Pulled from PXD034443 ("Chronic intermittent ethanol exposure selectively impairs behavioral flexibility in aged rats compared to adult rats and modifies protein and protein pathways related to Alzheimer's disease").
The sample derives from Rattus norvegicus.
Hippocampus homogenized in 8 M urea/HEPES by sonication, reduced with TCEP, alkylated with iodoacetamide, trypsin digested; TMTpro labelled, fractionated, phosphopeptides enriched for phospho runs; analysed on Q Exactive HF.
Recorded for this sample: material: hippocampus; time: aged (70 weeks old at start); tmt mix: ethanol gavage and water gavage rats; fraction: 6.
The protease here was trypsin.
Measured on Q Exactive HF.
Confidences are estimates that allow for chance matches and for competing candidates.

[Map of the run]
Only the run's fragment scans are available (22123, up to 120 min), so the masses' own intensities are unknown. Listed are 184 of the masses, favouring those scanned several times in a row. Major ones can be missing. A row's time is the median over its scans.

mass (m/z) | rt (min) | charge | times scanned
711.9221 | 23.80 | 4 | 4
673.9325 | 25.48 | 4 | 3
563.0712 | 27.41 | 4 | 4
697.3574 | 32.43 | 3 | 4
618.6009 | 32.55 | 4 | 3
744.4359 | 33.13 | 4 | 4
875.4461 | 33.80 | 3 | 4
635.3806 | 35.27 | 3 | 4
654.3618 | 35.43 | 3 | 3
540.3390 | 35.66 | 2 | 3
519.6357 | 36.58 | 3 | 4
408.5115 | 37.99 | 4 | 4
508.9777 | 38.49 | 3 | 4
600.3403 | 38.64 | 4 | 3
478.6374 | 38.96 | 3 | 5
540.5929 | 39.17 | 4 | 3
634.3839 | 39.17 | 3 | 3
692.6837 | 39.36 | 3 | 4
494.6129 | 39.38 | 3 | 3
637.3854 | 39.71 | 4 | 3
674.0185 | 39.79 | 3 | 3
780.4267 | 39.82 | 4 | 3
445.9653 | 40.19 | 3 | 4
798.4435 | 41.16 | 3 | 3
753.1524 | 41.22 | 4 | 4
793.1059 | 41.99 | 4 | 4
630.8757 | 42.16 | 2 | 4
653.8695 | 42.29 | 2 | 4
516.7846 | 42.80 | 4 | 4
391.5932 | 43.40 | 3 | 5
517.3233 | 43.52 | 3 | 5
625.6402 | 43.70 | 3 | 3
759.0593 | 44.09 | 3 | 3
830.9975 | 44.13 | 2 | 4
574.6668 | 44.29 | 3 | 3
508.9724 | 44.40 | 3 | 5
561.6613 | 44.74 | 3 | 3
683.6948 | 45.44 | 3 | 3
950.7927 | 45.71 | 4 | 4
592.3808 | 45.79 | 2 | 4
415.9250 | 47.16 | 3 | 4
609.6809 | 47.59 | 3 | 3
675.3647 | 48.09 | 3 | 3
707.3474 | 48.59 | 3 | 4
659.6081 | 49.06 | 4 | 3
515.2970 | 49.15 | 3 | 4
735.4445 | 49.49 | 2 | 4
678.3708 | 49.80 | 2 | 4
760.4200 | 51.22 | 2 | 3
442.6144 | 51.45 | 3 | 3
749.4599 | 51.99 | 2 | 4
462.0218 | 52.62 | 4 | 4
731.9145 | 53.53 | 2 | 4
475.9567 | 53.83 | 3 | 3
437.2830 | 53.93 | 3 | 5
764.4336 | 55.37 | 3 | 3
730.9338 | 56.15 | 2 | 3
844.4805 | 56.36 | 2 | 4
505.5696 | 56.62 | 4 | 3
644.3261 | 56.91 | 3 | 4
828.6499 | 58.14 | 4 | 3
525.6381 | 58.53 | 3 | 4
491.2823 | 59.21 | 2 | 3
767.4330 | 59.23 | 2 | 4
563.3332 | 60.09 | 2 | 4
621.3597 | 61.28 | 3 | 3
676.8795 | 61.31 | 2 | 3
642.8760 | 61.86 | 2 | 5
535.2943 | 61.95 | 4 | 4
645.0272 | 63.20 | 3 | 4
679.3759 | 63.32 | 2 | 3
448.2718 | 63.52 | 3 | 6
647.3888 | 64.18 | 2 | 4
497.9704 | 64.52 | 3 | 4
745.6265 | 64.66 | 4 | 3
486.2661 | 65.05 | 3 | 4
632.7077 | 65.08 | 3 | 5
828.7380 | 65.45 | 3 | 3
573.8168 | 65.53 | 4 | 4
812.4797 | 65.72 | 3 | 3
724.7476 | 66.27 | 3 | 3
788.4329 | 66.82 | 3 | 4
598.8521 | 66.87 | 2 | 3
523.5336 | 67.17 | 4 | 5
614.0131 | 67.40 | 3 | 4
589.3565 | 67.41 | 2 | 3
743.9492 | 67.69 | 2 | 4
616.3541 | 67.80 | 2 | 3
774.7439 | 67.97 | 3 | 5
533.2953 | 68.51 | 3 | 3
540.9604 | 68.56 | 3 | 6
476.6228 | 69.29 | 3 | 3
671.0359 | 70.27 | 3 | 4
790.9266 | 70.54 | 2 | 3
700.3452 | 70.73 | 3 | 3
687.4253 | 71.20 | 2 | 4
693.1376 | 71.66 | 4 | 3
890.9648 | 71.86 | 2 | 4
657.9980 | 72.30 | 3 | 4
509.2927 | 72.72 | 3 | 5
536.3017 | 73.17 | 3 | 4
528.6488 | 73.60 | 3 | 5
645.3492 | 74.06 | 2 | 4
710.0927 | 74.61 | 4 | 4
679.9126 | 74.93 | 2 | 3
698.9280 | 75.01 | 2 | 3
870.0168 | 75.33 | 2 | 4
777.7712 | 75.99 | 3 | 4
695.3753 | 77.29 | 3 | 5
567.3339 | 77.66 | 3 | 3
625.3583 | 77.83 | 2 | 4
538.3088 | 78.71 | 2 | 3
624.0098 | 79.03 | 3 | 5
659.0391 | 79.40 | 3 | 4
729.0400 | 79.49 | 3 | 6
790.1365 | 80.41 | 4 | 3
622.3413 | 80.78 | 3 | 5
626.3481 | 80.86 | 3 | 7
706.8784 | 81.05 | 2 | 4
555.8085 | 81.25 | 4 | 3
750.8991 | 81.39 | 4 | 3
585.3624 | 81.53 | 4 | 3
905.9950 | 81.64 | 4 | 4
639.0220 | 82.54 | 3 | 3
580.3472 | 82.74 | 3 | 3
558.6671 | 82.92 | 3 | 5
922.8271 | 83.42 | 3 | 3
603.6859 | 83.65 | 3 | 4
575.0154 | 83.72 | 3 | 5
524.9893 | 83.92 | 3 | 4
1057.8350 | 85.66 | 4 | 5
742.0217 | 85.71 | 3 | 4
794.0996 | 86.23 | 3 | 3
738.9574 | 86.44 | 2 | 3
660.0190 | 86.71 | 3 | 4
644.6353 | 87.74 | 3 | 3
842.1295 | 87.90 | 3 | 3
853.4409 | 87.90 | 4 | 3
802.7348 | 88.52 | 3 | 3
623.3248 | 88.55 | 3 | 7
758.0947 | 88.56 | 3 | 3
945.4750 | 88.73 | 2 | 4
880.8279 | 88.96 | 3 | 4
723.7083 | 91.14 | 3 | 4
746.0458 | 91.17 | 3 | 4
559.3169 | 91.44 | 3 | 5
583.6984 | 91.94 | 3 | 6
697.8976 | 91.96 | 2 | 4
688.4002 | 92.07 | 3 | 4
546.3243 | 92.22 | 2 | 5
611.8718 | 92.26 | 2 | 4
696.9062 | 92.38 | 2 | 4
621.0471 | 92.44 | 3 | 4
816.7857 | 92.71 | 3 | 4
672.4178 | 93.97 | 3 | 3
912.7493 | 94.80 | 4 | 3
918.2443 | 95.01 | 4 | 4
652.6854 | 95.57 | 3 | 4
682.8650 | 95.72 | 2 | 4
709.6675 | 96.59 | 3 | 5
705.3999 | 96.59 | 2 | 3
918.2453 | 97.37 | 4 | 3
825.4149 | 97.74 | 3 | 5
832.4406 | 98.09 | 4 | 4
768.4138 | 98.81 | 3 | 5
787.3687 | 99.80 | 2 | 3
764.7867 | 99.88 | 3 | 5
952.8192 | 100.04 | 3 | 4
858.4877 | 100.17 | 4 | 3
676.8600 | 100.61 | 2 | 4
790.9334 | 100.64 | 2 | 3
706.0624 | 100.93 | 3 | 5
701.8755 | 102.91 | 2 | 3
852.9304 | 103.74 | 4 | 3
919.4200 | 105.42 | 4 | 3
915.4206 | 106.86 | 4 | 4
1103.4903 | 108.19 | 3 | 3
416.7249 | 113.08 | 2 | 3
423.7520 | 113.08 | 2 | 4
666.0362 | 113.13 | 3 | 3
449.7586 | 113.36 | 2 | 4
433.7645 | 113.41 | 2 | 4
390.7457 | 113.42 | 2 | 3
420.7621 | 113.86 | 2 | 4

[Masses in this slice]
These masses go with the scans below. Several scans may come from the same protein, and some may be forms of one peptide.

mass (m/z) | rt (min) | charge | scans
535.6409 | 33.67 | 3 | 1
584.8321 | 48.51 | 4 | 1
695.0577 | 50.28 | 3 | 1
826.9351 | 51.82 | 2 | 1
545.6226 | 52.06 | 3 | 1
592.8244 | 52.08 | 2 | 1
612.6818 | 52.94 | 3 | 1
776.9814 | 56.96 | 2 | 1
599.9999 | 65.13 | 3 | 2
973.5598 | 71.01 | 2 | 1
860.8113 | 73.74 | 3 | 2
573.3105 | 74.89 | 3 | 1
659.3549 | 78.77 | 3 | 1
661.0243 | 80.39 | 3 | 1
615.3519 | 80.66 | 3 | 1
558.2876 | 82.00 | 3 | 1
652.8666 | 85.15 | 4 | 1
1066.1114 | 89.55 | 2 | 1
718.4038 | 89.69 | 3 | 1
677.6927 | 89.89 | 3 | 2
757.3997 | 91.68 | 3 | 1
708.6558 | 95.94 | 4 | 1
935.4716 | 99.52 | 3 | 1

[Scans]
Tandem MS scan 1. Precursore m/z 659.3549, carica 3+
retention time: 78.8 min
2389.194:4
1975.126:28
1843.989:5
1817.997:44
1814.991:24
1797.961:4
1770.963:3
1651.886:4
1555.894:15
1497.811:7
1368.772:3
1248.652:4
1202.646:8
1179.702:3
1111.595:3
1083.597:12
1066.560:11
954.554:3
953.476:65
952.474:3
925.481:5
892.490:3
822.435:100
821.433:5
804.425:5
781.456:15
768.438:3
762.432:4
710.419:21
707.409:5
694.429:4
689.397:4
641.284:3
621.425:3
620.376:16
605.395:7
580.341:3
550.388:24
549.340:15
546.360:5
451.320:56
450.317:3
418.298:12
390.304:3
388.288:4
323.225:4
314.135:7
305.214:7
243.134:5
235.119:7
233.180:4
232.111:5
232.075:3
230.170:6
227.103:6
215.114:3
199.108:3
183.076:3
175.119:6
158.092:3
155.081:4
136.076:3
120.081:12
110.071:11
Proposed peptides:
#1 (tmtpro)-LMASDMIEAC(cam)VK(tmtpro) 99%
Protein: a variant or close relative of Calcium-dependent secretion activator 1 (Cadps, Q62717)
What each peak is: 451.32 y_1, 550.39 y_2, 710.42 y_3, 781.46 y_4, 418.30 b_1, 549.34 b_2, 620.38 b_3, 707.41 b_4, 822.44 b_5, 953.48 b_6, 1066.56 b_7, 892.49 y_5-H2O, 689.40 b_4-H2O, 804.43 b_5-H2O, 390.30 a_1, 925.48 a_6, 232.08 internal AC(cam), 243.13 internal IE, 305.21 intact tag

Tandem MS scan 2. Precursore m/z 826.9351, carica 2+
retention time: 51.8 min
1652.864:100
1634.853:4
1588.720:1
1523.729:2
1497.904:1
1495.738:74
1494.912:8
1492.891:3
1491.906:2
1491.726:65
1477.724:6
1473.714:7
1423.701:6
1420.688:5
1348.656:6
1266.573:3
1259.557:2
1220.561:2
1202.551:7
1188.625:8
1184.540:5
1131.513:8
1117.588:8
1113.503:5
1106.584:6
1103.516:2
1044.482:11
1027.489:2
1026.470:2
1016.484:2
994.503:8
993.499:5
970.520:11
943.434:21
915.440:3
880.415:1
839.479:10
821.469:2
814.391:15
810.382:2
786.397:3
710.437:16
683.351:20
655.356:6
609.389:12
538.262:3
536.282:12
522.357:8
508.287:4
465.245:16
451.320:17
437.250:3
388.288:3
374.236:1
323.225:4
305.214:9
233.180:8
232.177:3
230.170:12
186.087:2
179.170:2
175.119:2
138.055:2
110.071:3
Proposed peptides:
#1 (tmtpro)-C(cam)AFMETSAK(tmtpro) 99%
Protein: DIRAS family GTPase 2 (Diras2, A0A8I5ZKR8)
What each peak is: 451.32 y_1, 522.36 y_2, 609.39 y_3, 710.44 y_4, 839.48 y_5, 970.52 y_6, 1117.59 y_7, 1188.63 y_8, 465.25 b_1, 536.28 b_2, 683.35 b_3, 814.39 b_4, 943.43 b_5, 1044.48 b_6, 1131.51 b_7, 1202.55 b_8, 821.47 y_5-H2O, 1026.47 b_6-H2O, 1113.50 b_7-H2O, 1184.54 b_8-H2O, 437.25 a_1, 508.29 a_2, 655.36 a_3, 786.40 a_4, 915.44 a_5, 1016.48 a_6, 1103.52 a_7, 1652.86 prec, 305.21 intact tag

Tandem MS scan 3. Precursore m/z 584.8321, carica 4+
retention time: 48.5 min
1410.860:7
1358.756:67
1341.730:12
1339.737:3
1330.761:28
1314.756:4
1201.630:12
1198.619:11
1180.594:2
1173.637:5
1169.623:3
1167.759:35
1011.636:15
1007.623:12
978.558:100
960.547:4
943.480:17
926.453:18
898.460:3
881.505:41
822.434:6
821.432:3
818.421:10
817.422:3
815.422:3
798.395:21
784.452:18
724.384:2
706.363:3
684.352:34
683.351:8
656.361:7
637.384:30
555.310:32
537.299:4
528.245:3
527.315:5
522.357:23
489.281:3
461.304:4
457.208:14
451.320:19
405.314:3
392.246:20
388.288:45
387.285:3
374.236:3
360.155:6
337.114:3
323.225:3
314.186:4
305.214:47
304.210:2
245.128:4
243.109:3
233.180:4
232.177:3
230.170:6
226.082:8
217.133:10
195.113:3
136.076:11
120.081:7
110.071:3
Proposed peptides:
#1 (tmtpro)-SYENQK(tmtpro)PPFDAK(tmtpro) 99%
Protein: NADPH--cytochrome P450 reductase (Por, P00388)
What each peak is: 451.32 y_1, 522.36 y_2, 637.38 y_3, 784.45 y_4, 881.51 y_5, 978.56 y_6, 1410.86 y_7, 392.25 b_1, 555.31 b_2, 684.35 b_3, 798.40 b_4, 926.45 b_5, 1358.76 b_6, 960.55 y_6-H2O, 537.30 b_2-H2O, 1341.73 b_6-NH3, 527.32 a_2, 656.36 a_3, 898.46 a_5, 1330.76 a_6, 195.11 internal PP, 217.13 internal PF-CO, 243.11 internal NQ, 245.13 internal PF, 360.16 internal PFD, 457.21 internal PPFD, 528.25 internal PPFDA, 120.08 imm(F), 136.08 imm(Y), 305.21 intact tag

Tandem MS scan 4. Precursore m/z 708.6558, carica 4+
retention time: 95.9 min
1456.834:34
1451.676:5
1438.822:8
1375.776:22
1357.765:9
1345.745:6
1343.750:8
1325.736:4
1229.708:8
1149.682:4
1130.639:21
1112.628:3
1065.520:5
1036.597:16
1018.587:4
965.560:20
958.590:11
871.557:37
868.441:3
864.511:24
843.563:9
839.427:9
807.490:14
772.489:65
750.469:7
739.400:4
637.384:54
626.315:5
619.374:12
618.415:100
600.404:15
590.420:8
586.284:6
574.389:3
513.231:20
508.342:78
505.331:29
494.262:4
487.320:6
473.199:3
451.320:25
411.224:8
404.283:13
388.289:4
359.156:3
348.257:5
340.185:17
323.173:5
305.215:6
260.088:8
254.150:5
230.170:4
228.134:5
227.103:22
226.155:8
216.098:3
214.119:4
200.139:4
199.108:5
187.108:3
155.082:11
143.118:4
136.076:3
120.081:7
Proposed peptides:
#1 (tmtpro)-VTLPGVSGDVNLPEIATGGLEGK(tmtpro) 99%
Protein: AHNAK nucleoprotein (Ahnak, A0ABK0LFP9)
What each peak is: 451.32 y_1, 508.34 y_2, 637.38 y_3, 750.47 y_4, 807.49 y_5, 864.51 y_6, 965.56 y_7, 1036.60 y_8, 1149.68 y_9, 1375.78 y_11, 404.28 b_1, 505.33 b_2, 618.42 b_3, 772.49 b_5, 871.56 b_6, 958.59 b_7, 1130.64 b_9, 1229.71 b_10, 1343.75 b_11, 1456.83 b_12, 619.37 y_3-H2O, 1018.59 y_8-H2O, 1357.77 y_11-H2O, 487.32 b_2-H2O, 600.40 b_3-H2O, 1112.63 b_9-H2O, 1325.74 b_11-H2O, 1438.82 b_12-H2O, 590.42 a_3, 843.56 a_6, 155.08 internal PG, 187.11 internal VS, 199.11 internal PE-CO, 200.14 internal NL-CO, 214.12 internal VN, 216.10 internal TGG, 227.10 internal PE, 228.13 internal NL, 254.15 internal PGV, 260.09 internal SGD, 340.19 internal LPE, 359.16 internal VSGD, 411.22 internal PEIA, 513.23 internal PGVSGD, 305.22 intact tag

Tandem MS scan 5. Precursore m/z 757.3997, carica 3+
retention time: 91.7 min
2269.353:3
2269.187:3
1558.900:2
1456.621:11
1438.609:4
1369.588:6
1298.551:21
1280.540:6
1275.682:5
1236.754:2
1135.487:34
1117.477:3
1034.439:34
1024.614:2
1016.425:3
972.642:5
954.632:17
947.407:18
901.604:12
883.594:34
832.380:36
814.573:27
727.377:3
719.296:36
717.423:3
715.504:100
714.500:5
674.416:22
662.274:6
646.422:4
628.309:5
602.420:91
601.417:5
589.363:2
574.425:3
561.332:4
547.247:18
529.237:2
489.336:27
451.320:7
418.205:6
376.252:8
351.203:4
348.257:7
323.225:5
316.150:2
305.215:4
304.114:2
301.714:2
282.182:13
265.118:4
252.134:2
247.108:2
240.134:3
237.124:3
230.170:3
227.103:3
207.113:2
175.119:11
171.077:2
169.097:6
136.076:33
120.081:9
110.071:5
Proposed peptides:
#1 (tmtpro)-ALILVSAYTSDLGDENER 99%
Protein: Serine hydrolase RBBP9 (Rbbp9, O88350)
What each peak is: 175.12 y_1, 418.21 y_3, 547.25 y_4, 662.27 y_5, 719.30 y_6, 832.38 y_7, 947.41 y_8, 1034.44 y_9, 1135.49 y_10, 1298.55 y_11, 1369.59 y_12, 1456.62 y_13, 376.25 b_1, 489.34 b_2, 602.42 b_3, 715.50 b_4, 814.57 b_5, 901.60 b_6, 972.64 b_7, 1236.75 b_9, 529.24 y_4-H2O, 265.12 y_4-H2O++, 1016.43 y_9-H2O, 1117.48 y_10-H2O, 1280.54 y_11-H2O, 1438.61 y_13-H2O, 883.59 b_6-H2O, 954.63 b_7-H2O, 348.26 a_1, 574.43 a_3, 304.11 internal TSD, 316.15 internal SDL, 136.08 imm(Y), 305.22 intact tag

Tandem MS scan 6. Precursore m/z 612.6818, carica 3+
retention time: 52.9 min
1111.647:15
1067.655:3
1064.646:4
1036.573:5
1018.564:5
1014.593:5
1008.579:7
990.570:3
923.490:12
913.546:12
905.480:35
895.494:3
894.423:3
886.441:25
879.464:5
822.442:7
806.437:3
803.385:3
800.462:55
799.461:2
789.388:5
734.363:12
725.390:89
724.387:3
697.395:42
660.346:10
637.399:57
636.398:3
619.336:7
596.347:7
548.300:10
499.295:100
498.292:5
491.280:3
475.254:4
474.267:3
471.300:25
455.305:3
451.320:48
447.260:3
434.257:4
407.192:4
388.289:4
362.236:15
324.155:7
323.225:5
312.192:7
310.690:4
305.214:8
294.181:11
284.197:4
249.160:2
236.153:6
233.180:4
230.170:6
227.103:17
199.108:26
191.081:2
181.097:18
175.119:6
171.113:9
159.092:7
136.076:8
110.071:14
Proposed peptides:
#1 (tmtpro)-GHPEPTIYWK(tmtpro) 99%
Protein: Roundabout guidance receptor 2 (Robo2, A0ABK0LCL0)
What each peak is: 451.32 y_1, 637.40 y_2, 800.46 y_3, 913.55 y_4, 1014.59 y_5, 1111.65 y_6, 362.24 b_1, 499.30 b_2, 596.35 b_3, 725.39 b_4, 822.44 b_5, 923.49 b_6, 1036.57 b_7, 310.69 y_2-NH3++, 905.48 b_6-H2O, 1018.56 b_7-H2O, 471.30 a_2, 697.40 a_4, 895.49 a_6, 1008.58 a_7, 171.11 internal PT-CO, 181.10 internal PT-H2O, 199.11 internal PT, 227.10 internal PE, 294.18 internal PTI-H2O, 312.19 internal PTI, 324.16 internal PEP, 475.25 internal PTIY, 110.07 imm(H), 136.08 imm(Y), 159.09 imm(W), 305.21 intact tag

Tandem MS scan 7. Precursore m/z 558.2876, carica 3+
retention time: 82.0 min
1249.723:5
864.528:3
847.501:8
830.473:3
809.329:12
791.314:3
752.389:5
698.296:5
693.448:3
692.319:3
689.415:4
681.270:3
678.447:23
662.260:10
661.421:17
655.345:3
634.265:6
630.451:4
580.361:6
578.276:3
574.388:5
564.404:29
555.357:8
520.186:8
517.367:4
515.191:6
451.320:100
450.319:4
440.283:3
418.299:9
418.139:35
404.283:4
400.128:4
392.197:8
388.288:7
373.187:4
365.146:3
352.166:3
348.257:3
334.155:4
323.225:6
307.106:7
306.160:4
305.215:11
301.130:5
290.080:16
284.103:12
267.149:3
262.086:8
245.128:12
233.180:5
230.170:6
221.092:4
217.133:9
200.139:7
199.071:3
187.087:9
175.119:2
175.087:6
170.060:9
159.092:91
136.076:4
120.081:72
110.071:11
Proposed peptides:
#1 C(cam)EQPFFWNIK(tmtpro) 99%
Protein: WD repeat and FYVE domain-containing protein 1 (Wdfy1, A0A0G2K3L8)
What each peak is: 451.32 y_1, 564.40 y_2, 678.45 y_3, 864.53 y_4, 290.08 b_2, 418.14 b_3, 515.19 b_4, 662.26 b_5, 809.33 b_6, 661.42 y_3-NH3, 847.50 y_4-NH3, 400.13 b_3-H2O, 791.31 b_6-H2O, 262.09 a_2, 634.27 a_5, 217.13 internal PF-CO, 245.13 internal PF, 301.13 internal WN, 306.16 internal FW-CO, 334.16 internal FW, 373.19 internal QPF, 392.20 internal PFF, 578.28 internal PFFW, 692.32 internal PFFWN, 120.08 imm(F), 159.09 imm(W), 305.22 intact tag

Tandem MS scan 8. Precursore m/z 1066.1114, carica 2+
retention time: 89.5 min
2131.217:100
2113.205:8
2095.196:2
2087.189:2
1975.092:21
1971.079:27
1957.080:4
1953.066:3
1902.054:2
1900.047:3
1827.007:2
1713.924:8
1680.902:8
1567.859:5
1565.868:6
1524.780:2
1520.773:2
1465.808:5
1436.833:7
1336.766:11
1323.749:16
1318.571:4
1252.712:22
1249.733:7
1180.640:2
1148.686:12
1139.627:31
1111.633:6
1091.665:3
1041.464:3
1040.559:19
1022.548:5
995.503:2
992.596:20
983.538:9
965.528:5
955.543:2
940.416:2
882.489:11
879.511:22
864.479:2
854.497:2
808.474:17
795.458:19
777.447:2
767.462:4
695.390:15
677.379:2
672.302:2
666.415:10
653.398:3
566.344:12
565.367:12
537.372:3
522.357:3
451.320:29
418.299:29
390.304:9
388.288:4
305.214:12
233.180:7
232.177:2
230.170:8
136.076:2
Proposed peptides:
#1 (tmtpro)-LFTESTGVLALEDK(tmtpro) 99%
Protein: Calcium-dependent secretion activator 1 (Cadps, Q62717)
What each peak is: 451.32 y_1, 566.34 y_2, 695.39 y_3, 808.47 y_4, 879.51 y_5, 992.60 y_6, 1091.67 y_7, 1148.69 y_8, 1249.73 y_9, 1336.77 y_10, 1465.81 y_11, 1713.92 y_13, 418.30 b_1, 565.37 b_2, 666.42 b_3, 795.46 b_4, 882.49 b_5, 983.54 b_6, 1040.56 b_7, 1139.63 b_8, 1252.71 b_9, 1323.75 b_10, 1436.83 b_11, 1565.87 b_12, 1680.90 b_13, 677.38 y_3-H2O, 777.45 b_4-H2O, 864.48 b_5-H2O, 965.53 b_6-H2O, 1022.55 b_7-H2O, 390.30 a_1, 537.37 a_2, 767.46 a_4, 854.50 a_5, 955.54 a_6, 1111.63 a_8, 2131.22 prec, 305.21 intact tag

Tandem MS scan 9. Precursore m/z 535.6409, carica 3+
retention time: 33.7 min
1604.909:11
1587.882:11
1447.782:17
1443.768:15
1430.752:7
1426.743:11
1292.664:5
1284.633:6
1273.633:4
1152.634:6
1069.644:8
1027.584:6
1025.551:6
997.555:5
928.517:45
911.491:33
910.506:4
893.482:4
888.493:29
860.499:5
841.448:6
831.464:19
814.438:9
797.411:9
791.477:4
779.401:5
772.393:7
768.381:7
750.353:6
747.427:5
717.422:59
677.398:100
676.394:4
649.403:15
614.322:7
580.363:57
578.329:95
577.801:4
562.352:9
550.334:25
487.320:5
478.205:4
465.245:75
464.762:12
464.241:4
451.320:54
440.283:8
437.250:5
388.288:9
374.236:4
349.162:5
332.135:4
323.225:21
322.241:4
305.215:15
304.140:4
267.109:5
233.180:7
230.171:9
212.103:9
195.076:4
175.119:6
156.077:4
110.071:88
Proposed peptides:
#1 (tmtpro)-C(cam)IVPNHEK(tmtpro) 99%
Protein: Myosin heavy chain 14 (Myh14, A0A8I6A9A3)
What each peak is: 451.32 y_1, 580.36 y_2, 717.42 y_3, 831.46 y_4, 928.52 y_5, 464.76 y_5++, 1027.58 y_6, 465.25 b_1, 578.33 b_2, 677.40 b_3, 888.49 b_5, 1025.55 b_6, 577.80 b_7++, 562.35 y_2-H2O, 814.44 y_4-NH3, 910.51 y_5-H2O, 911.49 y_5-NH3, 437.25 a_1, 550.33 a_2, 649.40 a_3, 860.50 a_5, 997.56 a_6, 1604.91 prec, 212.10 internal PN, 267.11 internal HE, 349.16 internal PNH, 478.21 internal PNHE, 110.07 imm(H), 305.22 intact tag

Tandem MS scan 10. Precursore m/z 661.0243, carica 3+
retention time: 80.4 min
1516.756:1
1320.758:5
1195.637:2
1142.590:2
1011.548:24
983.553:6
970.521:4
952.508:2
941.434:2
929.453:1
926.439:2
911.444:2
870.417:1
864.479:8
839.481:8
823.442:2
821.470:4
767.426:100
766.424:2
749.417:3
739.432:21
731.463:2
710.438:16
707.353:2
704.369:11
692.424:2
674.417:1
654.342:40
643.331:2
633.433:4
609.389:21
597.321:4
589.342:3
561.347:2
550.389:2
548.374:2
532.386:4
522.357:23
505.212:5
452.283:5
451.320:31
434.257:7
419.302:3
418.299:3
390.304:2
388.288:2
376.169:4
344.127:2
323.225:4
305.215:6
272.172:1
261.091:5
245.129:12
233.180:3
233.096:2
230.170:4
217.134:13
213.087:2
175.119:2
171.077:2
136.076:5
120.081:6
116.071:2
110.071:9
Proposed peptides:
#1 (tmtpro)-EYGLPFMETSAK(tmtpro) 99%
Protein: Ras-related protein Rab-26 (Rab26, P51156)
What each peak is: 451.32 y_1, 522.36 y_2, 609.39 y_3, 710.44 y_4, 839.48 y_5, 970.52 y_6, 434.26 b_1, 597.32 b_2, 654.34 b_3, 767.43 b_4, 864.48 b_5, 1011.55 b_6, 1142.59 b_7, 692.42 y_4-H2O, 821.47 y_5-H2O, 952.51 y_6-H2O, 749.42 b_4-H2O, 739.43 a_4, 983.55 a_6, 217.13 internal PF-CO, 233.10 internal ME-CO, 245.13 internal PF, 261.09 internal ME, 376.17 internal PFM, 505.21 internal PFME, 120.08 imm(F), 136.08 imm(Y), 305.22 intact tag

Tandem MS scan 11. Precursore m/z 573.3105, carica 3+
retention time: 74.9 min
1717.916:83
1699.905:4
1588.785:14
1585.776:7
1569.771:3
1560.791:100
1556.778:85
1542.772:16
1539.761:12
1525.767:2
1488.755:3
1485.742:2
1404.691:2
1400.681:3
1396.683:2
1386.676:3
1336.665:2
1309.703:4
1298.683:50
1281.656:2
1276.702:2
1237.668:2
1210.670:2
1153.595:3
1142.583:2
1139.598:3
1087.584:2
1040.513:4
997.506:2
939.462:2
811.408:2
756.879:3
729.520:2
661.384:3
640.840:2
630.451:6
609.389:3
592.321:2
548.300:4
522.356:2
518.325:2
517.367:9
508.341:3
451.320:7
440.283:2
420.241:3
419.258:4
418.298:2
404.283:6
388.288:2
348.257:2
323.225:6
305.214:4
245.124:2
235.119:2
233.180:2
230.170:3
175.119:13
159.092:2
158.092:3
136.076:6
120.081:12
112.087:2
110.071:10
Proposed peptides: unidentified

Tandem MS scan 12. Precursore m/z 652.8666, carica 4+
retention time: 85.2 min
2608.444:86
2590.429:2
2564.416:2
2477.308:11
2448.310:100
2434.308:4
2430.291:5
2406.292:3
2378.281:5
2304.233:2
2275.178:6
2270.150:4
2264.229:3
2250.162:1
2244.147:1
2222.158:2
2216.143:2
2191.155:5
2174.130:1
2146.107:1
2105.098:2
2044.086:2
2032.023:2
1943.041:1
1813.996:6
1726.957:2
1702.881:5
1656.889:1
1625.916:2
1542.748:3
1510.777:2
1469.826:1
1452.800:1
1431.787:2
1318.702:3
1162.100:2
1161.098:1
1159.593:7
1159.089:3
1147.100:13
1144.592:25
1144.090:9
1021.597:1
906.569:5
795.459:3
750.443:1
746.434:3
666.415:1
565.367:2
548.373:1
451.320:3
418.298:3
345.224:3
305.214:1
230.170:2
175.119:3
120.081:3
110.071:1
Relative to scan 8, the neutral mass is about 477.23 Da heavier. Recurring here: scan 8's b_1, b_2, b_3 and b_4. Shifted by that mass: that scan's y_6 to 1469.83 (y_10 here), y_8 to 1625.92 (y_12 here), y_9 to 1726.96 (y_13 here), y_10 to 1814.00 (y_14 here), y_11 to 1943.04 (y_15 here).
Proposed peptides:
#1 (tmtpro)-LFTESTGVLALEDK(tmtpro)ELGR with a sodium ion in place of a proton (+21.982 Da); the site is not settled 90%
Protein: Calcium-dependent secretion activator 1 (Cadps, Q62717)
What each peak is: 175.12 y_1, 345.22 y_3, 906.57 y_5, 1021.60 y_6, 1469.83 y_10, 1625.92 y_12, 1726.96 y_13, 1814.00 y_14, 1943.04 y_15, 2044.09 y_16, 2191.16 y_17, 418.30 b_1, 565.37 b_2, 666.42 b_3, 795.46 b_4, 1702.88 b_13, 2264.23 b_15, 1452.80 y_10-NH3, 2174.13 y_17-NH3, 2608.44 prec, 120.08 imm(F), 305.21 intact tag

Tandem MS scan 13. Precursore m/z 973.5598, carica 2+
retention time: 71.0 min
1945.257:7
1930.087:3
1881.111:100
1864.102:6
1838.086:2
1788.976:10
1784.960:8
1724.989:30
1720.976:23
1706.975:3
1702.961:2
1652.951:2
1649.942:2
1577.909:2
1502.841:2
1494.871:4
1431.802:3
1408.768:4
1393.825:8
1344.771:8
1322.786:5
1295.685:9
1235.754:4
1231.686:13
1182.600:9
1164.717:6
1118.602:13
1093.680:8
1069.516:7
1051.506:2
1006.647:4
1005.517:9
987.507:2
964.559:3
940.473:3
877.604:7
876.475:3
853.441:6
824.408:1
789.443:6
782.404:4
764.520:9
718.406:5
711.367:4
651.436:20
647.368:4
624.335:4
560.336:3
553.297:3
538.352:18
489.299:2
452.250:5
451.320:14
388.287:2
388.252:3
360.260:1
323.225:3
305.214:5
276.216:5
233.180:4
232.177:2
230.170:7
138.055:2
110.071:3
Proposed peptides:
#1 (tmtpro)-M(ox)TASAASELILSK(tmtpro) 99%
Protein: Calcium-dependent secretion activator 1 (Cadps, Q62717)
What each peak is: 451.32 y_1, 538.35 y_2, 651.44 y_3, 764.52 y_4, 877.60 y_5, 1006.65 y_6, 1093.68 y_7, 1164.72 y_8, 1235.75 y_9, 1322.79 y_10, 1393.83 y_11, 1494.87 y_12, 452.25 b_1, 553.30 b_2, 624.34 b_3, 711.37 b_4, 782.40 b_5, 853.44 b_6, 940.47 b_7, 1069.52 b_8, 1182.60 b_9, 1295.69 b_10, 1408.77 b_11, 489.30 b_2-CH4SO, 560.34 b_3-CH4SO, 647.37 b_4-CH4SO, 718.41 b_5-CH4SO, 789.44 b_6-CH4SO, 876.48 b_7-CH4SO, 1005.52 b_8-CH4SO, 1051.51 b_8-H2O, 1118.60 b_9-CH4SO, 1231.69 b_10-CH4SO, 1344.77 b_11-CH4SO, 1431.80 b_12-CH4SO, 964.56 prec-H2O++, 305.21 intact tag

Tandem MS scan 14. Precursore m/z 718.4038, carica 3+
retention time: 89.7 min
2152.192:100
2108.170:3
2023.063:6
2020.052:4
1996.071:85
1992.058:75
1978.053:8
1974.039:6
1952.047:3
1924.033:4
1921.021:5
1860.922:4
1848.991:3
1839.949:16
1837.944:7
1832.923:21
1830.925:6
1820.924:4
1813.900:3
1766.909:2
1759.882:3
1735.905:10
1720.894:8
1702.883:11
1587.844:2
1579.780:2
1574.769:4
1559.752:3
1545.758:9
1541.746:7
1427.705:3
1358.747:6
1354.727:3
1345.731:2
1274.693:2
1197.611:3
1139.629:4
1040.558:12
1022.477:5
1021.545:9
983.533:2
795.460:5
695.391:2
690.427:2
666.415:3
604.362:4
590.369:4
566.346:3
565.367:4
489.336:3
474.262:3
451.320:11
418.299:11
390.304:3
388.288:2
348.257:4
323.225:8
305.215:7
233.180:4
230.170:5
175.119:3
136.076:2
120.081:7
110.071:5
Proposed peptides: not identified

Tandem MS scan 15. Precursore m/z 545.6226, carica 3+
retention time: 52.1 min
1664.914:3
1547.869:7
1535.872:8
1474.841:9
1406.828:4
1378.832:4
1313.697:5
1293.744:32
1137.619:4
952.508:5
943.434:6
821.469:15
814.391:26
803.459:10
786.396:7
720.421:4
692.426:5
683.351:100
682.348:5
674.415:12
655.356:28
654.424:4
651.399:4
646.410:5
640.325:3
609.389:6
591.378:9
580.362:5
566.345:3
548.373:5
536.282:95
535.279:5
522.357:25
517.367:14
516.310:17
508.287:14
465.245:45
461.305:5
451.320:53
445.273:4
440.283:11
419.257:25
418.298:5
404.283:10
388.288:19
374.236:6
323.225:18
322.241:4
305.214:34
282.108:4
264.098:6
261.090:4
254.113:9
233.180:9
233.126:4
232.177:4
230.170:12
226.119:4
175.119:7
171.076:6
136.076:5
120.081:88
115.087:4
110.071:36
Compared with scan 2, this peptide measures about 18.01 Da lighter. The peaks in common include that scan's b_1, b_2, b_3, b_4, b_5, y_1, y_2 and y_3. Shifted by that mass: that scan's y_4 to 692.43, y_5 to 821.47, y_6 to 952.51.
Proposed peptides:
#1 (tmtpro)-C(cam)AFMET(-h2o)SAK(tmtpro) 85%
#2 (tmtpro)-C(cam)AFMETS(-h2o)AK(tmtpro) 5%
The site of the modification is ambiguous.
Protein: DIRAS family GTPase 2 (Diras2, A0A8I5ZKR8)
What each peak is for the first candidate: 451.32 y_1, 522.36 y_2, 609.39 y_3, 692.43 y_4, 821.47 y_5, 952.51 y_6, 465.25 b_1, 536.28 b_2, 683.35 b_3, 814.39 b_4, 943.43 b_5, 591.38 y_3-H2O, 674.42 y_4-H2O, 803.46 y_5-H2O, 508.29 a_2, 655.36 a_3, 786.40 a_4, 171.08 internal T(-h2o)S, 261.09 internal ME, 120.08 imm(F), 305.21 intact tag

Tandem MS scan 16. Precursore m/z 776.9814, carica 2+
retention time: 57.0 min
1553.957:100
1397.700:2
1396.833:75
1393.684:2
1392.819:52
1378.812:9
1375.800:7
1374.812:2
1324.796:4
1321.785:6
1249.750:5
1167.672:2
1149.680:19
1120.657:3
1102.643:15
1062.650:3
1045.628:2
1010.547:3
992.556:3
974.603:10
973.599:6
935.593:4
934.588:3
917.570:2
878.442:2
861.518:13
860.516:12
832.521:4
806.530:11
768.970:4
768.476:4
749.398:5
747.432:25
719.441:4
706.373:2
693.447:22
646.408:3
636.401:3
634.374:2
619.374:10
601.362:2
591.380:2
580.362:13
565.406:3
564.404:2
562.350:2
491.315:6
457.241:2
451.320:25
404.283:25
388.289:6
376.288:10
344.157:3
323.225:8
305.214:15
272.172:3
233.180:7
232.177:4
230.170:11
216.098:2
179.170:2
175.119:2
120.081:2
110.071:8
Proposed peptides:
#1 (tmtpro)-VSQQILEK(tmtpro) 99%
Protein: Complex I assembly factor ACAD9, mitochondrial (Acad9, B1WC61)
What each peak is: 451.32 y_1, 580.36 y_2, 693.45 y_3, 806.53 y_4, 934.59 y_5, 1062.65 y_6, 1149.68 y_7, 404.28 b_1, 491.32 b_2, 619.37 b_3, 747.43 b_4, 860.52 b_5, 973.60 b_6, 1102.64 b_7, 562.35 y_2-H2O, 917.57 y_5-NH3, 1045.63 y_6-NH3, 601.36 b_3-H2O, 376.29 a_1, 591.38 a_3, 719.44 a_4, 832.52 a_5, 344.16 internal SQQ, 457.24 internal SQQI, 305.21 intact tag, 861.52 b_5 iso1

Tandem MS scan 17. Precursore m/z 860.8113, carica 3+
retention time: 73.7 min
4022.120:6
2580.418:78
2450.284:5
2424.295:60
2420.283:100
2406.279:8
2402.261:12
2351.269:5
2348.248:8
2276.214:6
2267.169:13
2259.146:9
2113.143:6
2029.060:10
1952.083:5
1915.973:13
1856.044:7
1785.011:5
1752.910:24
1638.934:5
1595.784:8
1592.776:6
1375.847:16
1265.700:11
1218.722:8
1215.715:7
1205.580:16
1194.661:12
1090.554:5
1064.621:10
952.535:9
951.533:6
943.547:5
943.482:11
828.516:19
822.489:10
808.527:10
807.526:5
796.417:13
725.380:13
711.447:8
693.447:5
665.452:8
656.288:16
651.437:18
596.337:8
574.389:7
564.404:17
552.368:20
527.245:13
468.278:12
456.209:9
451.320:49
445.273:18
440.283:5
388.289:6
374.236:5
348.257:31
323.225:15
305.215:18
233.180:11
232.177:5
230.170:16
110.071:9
Proposed peptides:
#1 (tmtpro)-YQEAFFDK(tmtpro)DYITK(tmtpro) 99%
Protein: Dedicator of cyto-kinesis 3 (Dock3, F1M4N6)
What each peak is: 451.32 y_1, 552.37 y_2, 665.45 y_3, 828.52 y_4, 943.55 y_5, 1375.85 y_6, 1785.01 y_9, 1856.04 y_10, 2113.14 y_12, 468.28 b_1, 596.34 b_2, 725.38 b_3, 796.42 b_4, 943.48 b_5, 1090.55 b_6, 1205.58 b_7, 1752.91 b_9, 1915.97 b_10, 2029.06 b_11, 440.28 a_1, 2580.42 prec, 305.22 intact tag

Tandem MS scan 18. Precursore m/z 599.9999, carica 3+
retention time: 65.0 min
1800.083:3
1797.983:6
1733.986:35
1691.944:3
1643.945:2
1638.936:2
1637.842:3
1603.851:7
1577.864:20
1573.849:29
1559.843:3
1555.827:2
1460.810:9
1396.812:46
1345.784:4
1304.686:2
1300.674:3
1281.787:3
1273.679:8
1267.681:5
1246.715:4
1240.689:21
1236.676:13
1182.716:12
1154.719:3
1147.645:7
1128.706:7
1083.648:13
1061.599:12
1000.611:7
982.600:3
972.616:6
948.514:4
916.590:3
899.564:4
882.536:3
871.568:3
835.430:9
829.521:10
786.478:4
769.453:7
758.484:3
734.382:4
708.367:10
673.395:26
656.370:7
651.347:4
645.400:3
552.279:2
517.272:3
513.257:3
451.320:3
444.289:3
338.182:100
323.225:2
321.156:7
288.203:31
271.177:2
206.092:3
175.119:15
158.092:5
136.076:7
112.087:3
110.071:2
Proposed peptides:
#1 (tmtpro)-RPDLLTM(ox)VVDYR 99%
Protein: Astrocytic phosphoprotein PEA-15 (Pea15, Q5U318)
What each peak is: 175.12 y_1, 338.18 y_2, 552.28 y_4, 651.35 y_5, 673.40 b_3, 786.48 b_4, 899.56 b_5, 1000.61 b_6, 1147.65 b_7, 1246.72 b_8, 1345.78 b_9, 1460.81 b_10, 158.09 y_1-NH3, 321.16 y_2-NH3, 734.38 y_6-CH4SO, 835.43 y_7-CH4SO, 948.51 y_8-CH4SO, 1061.60 y_9-CH4SO, 1273.68 y_11-CH4SO, 271.18 b_2-NH3++, 656.37 b_3-NH3, 769.45 b_4-NH3, 882.54 b_5-NH3, 982.60 b_6-H2O, 1083.65 b_7-CH4SO, 1182.72 b_8-CH4SO, 1281.79 b_9-CH4SO, 1396.81 b_10-CH4SO, 645.40 a_3, 758.48 a_4, 871.57 a_5, 972.62 a_6, 1797.98 prec, 112.09 imm(R-NH3), 136.08 imm(Y)

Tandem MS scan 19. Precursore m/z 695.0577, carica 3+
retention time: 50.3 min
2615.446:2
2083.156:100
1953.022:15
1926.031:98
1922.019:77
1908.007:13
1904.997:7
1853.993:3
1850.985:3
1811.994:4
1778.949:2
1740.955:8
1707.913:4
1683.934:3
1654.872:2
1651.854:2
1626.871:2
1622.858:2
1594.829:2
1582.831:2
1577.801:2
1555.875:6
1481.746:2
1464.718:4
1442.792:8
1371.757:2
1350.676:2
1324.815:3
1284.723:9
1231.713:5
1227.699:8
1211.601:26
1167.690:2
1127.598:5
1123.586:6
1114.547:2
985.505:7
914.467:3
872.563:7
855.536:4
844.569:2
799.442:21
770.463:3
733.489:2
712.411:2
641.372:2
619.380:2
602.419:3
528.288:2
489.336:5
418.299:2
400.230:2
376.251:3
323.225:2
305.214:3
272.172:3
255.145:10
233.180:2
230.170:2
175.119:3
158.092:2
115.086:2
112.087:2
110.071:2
Proposed peptides:
#1 (tmtpro)-ALLGGRPEADSALQGAPR 99%
Protein: Lysosomal dipeptide transporter MFSD1 (Mfsd1, D3ZV75)
What each peak is: 175.12 y_1, 272.17 y_2, 400.23 y_4, 528.29 y_5, 641.37 y_6, 712.41 y_7, 799.44 y_8, 914.47 y_9, 985.51 y_10, 1114.55 y_11, 1211.60 y_12, 1481.75 y_15, 1594.83 y_16, 1707.91 y_17, 376.25 b_1, 489.34 b_2, 602.42 b_3, 872.56 b_6, 1284.72 b_10, 1371.76 b_11, 1442.79 b_12, 1555.88 b_13, 1683.93 b_14, 1740.96 b_15, 1811.99 b_16, 158.09 y_1-NH3, 255.15 y_2-NH3, 1350.68 y_13-NH3, 1464.72 y_15-NH3, 1577.80 y_16-NH3, 855.54 b_6-NH3, 844.57 a_6, 2083.16 prec, 112.09 imm(R-NH3), 305.21 intact tag

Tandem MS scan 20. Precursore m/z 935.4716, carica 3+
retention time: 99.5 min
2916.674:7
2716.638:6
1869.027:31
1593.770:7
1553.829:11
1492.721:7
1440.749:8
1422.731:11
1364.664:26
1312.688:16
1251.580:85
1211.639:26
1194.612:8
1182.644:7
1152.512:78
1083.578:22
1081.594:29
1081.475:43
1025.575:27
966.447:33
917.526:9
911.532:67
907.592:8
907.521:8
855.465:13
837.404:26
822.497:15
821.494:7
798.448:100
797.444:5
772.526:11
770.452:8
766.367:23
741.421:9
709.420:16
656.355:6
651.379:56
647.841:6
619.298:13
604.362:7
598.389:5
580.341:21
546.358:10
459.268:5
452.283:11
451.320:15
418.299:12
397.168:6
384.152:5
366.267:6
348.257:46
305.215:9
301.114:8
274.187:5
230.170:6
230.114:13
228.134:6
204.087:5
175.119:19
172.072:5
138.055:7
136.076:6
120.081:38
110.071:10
Proposed peptides:
#1 (tmtpro)-FQAFLNGETQIVADEAFC(cam)NAVR 99%
Protein: a variant or close relative of Calcium-dependent secretion activator 1 (Cadps, Q62717)
What each peak is: 175.12 y_1, 274.19 y_2, 459.27 y_4, 619.30 y_5, 766.37 y_6, 837.40 y_7, 966.45 y_8, 1081.48 y_9, 1152.51 y_10, 1251.58 y_11, 1364.66 y_12, 1492.72 y_13, 1593.77 y_14, 452.28 b_1, 580.34 b_2, 651.38 b_3, 798.45 b_4, 911.53 b_5, 1025.58 b_6, 1211.64 b_8, 1312.69 b_9, 1440.75 b_10, 1553.83 b_11, 1194.61 b_8-NH3, 1422.73 b_10-H2O, 770.45 a_4, 172.07 internal NG, 228.13 internal LN, 230.11 internal TQ, 301.11 internal NGE, 120.08 imm(F), 305.22 intact tag

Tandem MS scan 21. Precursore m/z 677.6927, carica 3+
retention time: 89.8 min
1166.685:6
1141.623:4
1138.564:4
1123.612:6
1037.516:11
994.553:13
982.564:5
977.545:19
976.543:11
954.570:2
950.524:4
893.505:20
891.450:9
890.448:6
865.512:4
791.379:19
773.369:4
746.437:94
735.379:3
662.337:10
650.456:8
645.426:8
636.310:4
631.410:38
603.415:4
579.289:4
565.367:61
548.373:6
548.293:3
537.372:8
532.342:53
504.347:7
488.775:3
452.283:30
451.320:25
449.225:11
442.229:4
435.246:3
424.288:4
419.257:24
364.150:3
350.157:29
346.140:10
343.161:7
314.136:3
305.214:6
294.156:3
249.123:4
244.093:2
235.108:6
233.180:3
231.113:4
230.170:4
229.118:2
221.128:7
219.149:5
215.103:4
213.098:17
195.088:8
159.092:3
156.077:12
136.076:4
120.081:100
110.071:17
Proposed peptides:
#1 (tmtpro)-NLVDFTFVENVVHGH 99%
Protein: Sterol-4-alpha-carboxylate 3-dehydrogenase, decarboxylating (Nsdhl, Q5PPL3)
What each peak is: 156.08 y_1, 213.10 y_2, 350.16 y_3, 449.23 y_4, 548.29 y_5, 662.34 y_6, 791.38 y_7, 890.45 y_8, 1037.52 y_9, 1138.56 y_10, 419.26 b_1, 532.34 b_2, 631.41 b_3, 746.44 b_4, 893.51 b_5, 994.55 b_6, 1141.62 b_7, 195.09 y_2-H2O, 773.37 y_7-H2O, 976.54 b_6-H2O, 1123.61 b_7-H2O, 504.35 a_2, 603.42 a_3, 865.51 a_5, 215.10 internal VD, 221.13 internal FT-CO, 229.12 internal VE, 231.11 internal FT-H2O, 244.09 internal EN, 249.12 internal FT, 294.16 internal VHG, 343.16 internal VEN, 346.14 internal DFT-H2O, 364.15 internal DFT, 442.23 internal VENV, 110.07 imm(H), 120.08 imm(F), 305.21 intact tag

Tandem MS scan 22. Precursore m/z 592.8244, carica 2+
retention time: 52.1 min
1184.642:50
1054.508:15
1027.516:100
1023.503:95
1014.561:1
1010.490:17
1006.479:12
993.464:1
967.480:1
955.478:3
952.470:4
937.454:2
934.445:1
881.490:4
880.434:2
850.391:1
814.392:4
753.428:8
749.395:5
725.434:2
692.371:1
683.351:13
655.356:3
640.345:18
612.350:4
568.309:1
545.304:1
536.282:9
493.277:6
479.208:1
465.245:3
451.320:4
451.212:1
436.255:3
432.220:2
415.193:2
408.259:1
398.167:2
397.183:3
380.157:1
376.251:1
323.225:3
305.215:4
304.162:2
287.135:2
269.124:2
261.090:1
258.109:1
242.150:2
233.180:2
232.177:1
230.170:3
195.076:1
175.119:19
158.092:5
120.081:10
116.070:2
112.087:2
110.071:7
Proposed peptides:
#1 (tmtpro)-MGFIQER 99%
Protein: NADPH--cytochrome P450 reductase (Por, P00388)
What each peak is: 175.12 y_1, 304.16 y_2, 432.22 y_3, 545.30 y_4, 692.37 y_5, 749.40 y_6, 436.26 b_1, 493.28 b_2, 640.35 b_3, 753.43 b_4, 881.49 b_5, 158.09 y_1-NH3, 287.14 y_2-NH3, 415.19 y_3-NH3, 408.26 a_1, 612.35 a_3, 725.43 a_4, 1184.64 prec, 112.09 imm(R-NH3), 120.08 imm(F), 305.22 intact tag

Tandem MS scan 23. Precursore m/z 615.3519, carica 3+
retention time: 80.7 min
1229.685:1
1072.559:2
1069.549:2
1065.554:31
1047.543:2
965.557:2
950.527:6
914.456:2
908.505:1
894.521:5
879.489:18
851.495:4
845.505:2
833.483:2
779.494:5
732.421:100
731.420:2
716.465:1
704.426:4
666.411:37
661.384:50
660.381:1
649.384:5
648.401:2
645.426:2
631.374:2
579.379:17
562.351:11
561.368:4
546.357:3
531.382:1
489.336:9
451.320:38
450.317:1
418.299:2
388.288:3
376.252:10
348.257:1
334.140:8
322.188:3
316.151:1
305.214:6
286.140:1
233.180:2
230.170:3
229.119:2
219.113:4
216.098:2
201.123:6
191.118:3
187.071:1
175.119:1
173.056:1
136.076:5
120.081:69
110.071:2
Proposed peptides:
#1 (tmtpro)-ALGDAFADLSQK(tmtpro) 99%
Protein: Arfaptin-2 (Arfip2, Q6AY65)
What each peak is: 451.32 y_1, 579.38 y_2, 666.41 y_3, 779.49 y_4, 894.52 y_5, 965.56 y_6, 376.25 b_1, 489.34 b_2, 546.36 b_3, 661.38 b_4, 732.42 b_5, 879.49 b_6, 950.53 b_7, 1065.55 b_8, 561.37 y_2-H2O, 562.35 y_2-NH3, 648.40 y_3-H2O, 649.38 y_3-NH3, 1047.54 b_8-H2O, 348.26 a_1, 704.43 a_5, 851.50 a_6, 173.06 internal GD, 187.07 internal DA, 191.12 internal AF-CO, 201.12 internal LS, 216.10 internal SQ, 219.11 internal AF, 229.12 internal DL, 286.14 internal LGD, 316.15 internal DLS, 334.14 internal DAF, 120.08 imm(F), 305.21 intact tag

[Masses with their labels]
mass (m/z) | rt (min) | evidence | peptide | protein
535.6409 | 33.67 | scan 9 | (tmtpro)-C(cam)IVPNHEK(tmtpro) | Myh14
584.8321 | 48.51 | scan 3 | (tmtpro)-SYENQK(tmtpro)PPFDAK(tmtpro) | Por
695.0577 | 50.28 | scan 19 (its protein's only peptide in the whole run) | (tmtpro)-ALLGGRPEADSALQGAPR | Mfsd1 (rests on one peptide)
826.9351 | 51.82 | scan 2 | (tmtpro)-C(cam)AFMETSAK(tmtpro) | Diras2
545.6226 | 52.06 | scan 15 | (tmtpro)-C(cam)AFMET(-h2o)SAK(tmtpro) (site uncertain) | Diras2
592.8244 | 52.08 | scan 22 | (tmtpro)-MGFIQER | Por
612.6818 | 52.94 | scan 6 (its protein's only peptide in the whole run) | (tmtpro)-GHPEPTIYWK(tmtpro) | Robo2 (rests on one peptide)
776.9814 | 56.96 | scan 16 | (tmtpro)-VSQQILEK(tmtpro) | Acad9
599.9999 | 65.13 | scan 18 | (tmtpro)-RPDLLTM(ox)VVDYR | Pea15
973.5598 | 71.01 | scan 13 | (tmtpro)-M(ox)TASAASELILSK(tmtpro) | Cadps
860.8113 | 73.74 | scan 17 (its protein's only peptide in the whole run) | (tmtpro)-YQEAFFDK(tmtpro)DYITK(tmtpro) | Dock3 (rests on one peptide)
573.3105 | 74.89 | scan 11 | unknown | -
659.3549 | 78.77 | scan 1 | (tmtpro)-LMASDMIEAC(cam)VK(tmtpro) | a variant or close relative of Cadps
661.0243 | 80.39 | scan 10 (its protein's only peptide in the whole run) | (tmtpro)-EYGLPFMETSAK(tmtpro) | Rab26 (rests on one peptide)
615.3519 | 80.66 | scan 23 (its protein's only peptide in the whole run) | (tmtpro)-ALGDAFADLSQK(tmtpro) | Arfip2 (rests on one peptide)
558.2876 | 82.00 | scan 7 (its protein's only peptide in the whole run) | C(cam)EQPFFWNIK(tmtpro) | Wdfy1 (rests on one peptide)
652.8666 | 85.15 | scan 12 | (tmtpro)-LFTESTGVLALEDK(tmtpro)ELGR + a sodium ion in place of a proton (+21.982 Da) (site open) | Cadps
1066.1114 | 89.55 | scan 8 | (tmtpro)-LFTESTGVLALEDK(tmtpro) | Cadps
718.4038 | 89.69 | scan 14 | unknown | -
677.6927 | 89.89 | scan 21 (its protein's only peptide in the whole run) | (tmtpro)-NLVDFTFVENVVHGH | Nsdhl (rests on one peptide)
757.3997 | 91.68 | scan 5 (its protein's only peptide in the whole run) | (tmtpro)-ALILVSAYTSDLGDENER | Rbbp9 (rests on one peptide)
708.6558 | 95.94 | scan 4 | (tmtpro)-VTLPGVSGDVNLPEIATGGLEGK(tmtpro) | Ahnak
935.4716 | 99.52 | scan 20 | (tmtpro)-FQAFLNGETQIVADEAFC(cam)NAVR | a variant or close relative of Cadps

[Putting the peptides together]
- Scans 1, 8, 12, 13 and 20: 5 peptides of Calcium-dependent secretion activator 1 (Cadps, Q62717) or of its close relatives.
- Scans 3 and 22: 2 peptides of NADPH--cytochrome P450 reductase (Por, P00388). These scans cover residues 268-279 and 541-547 of its 678 residues.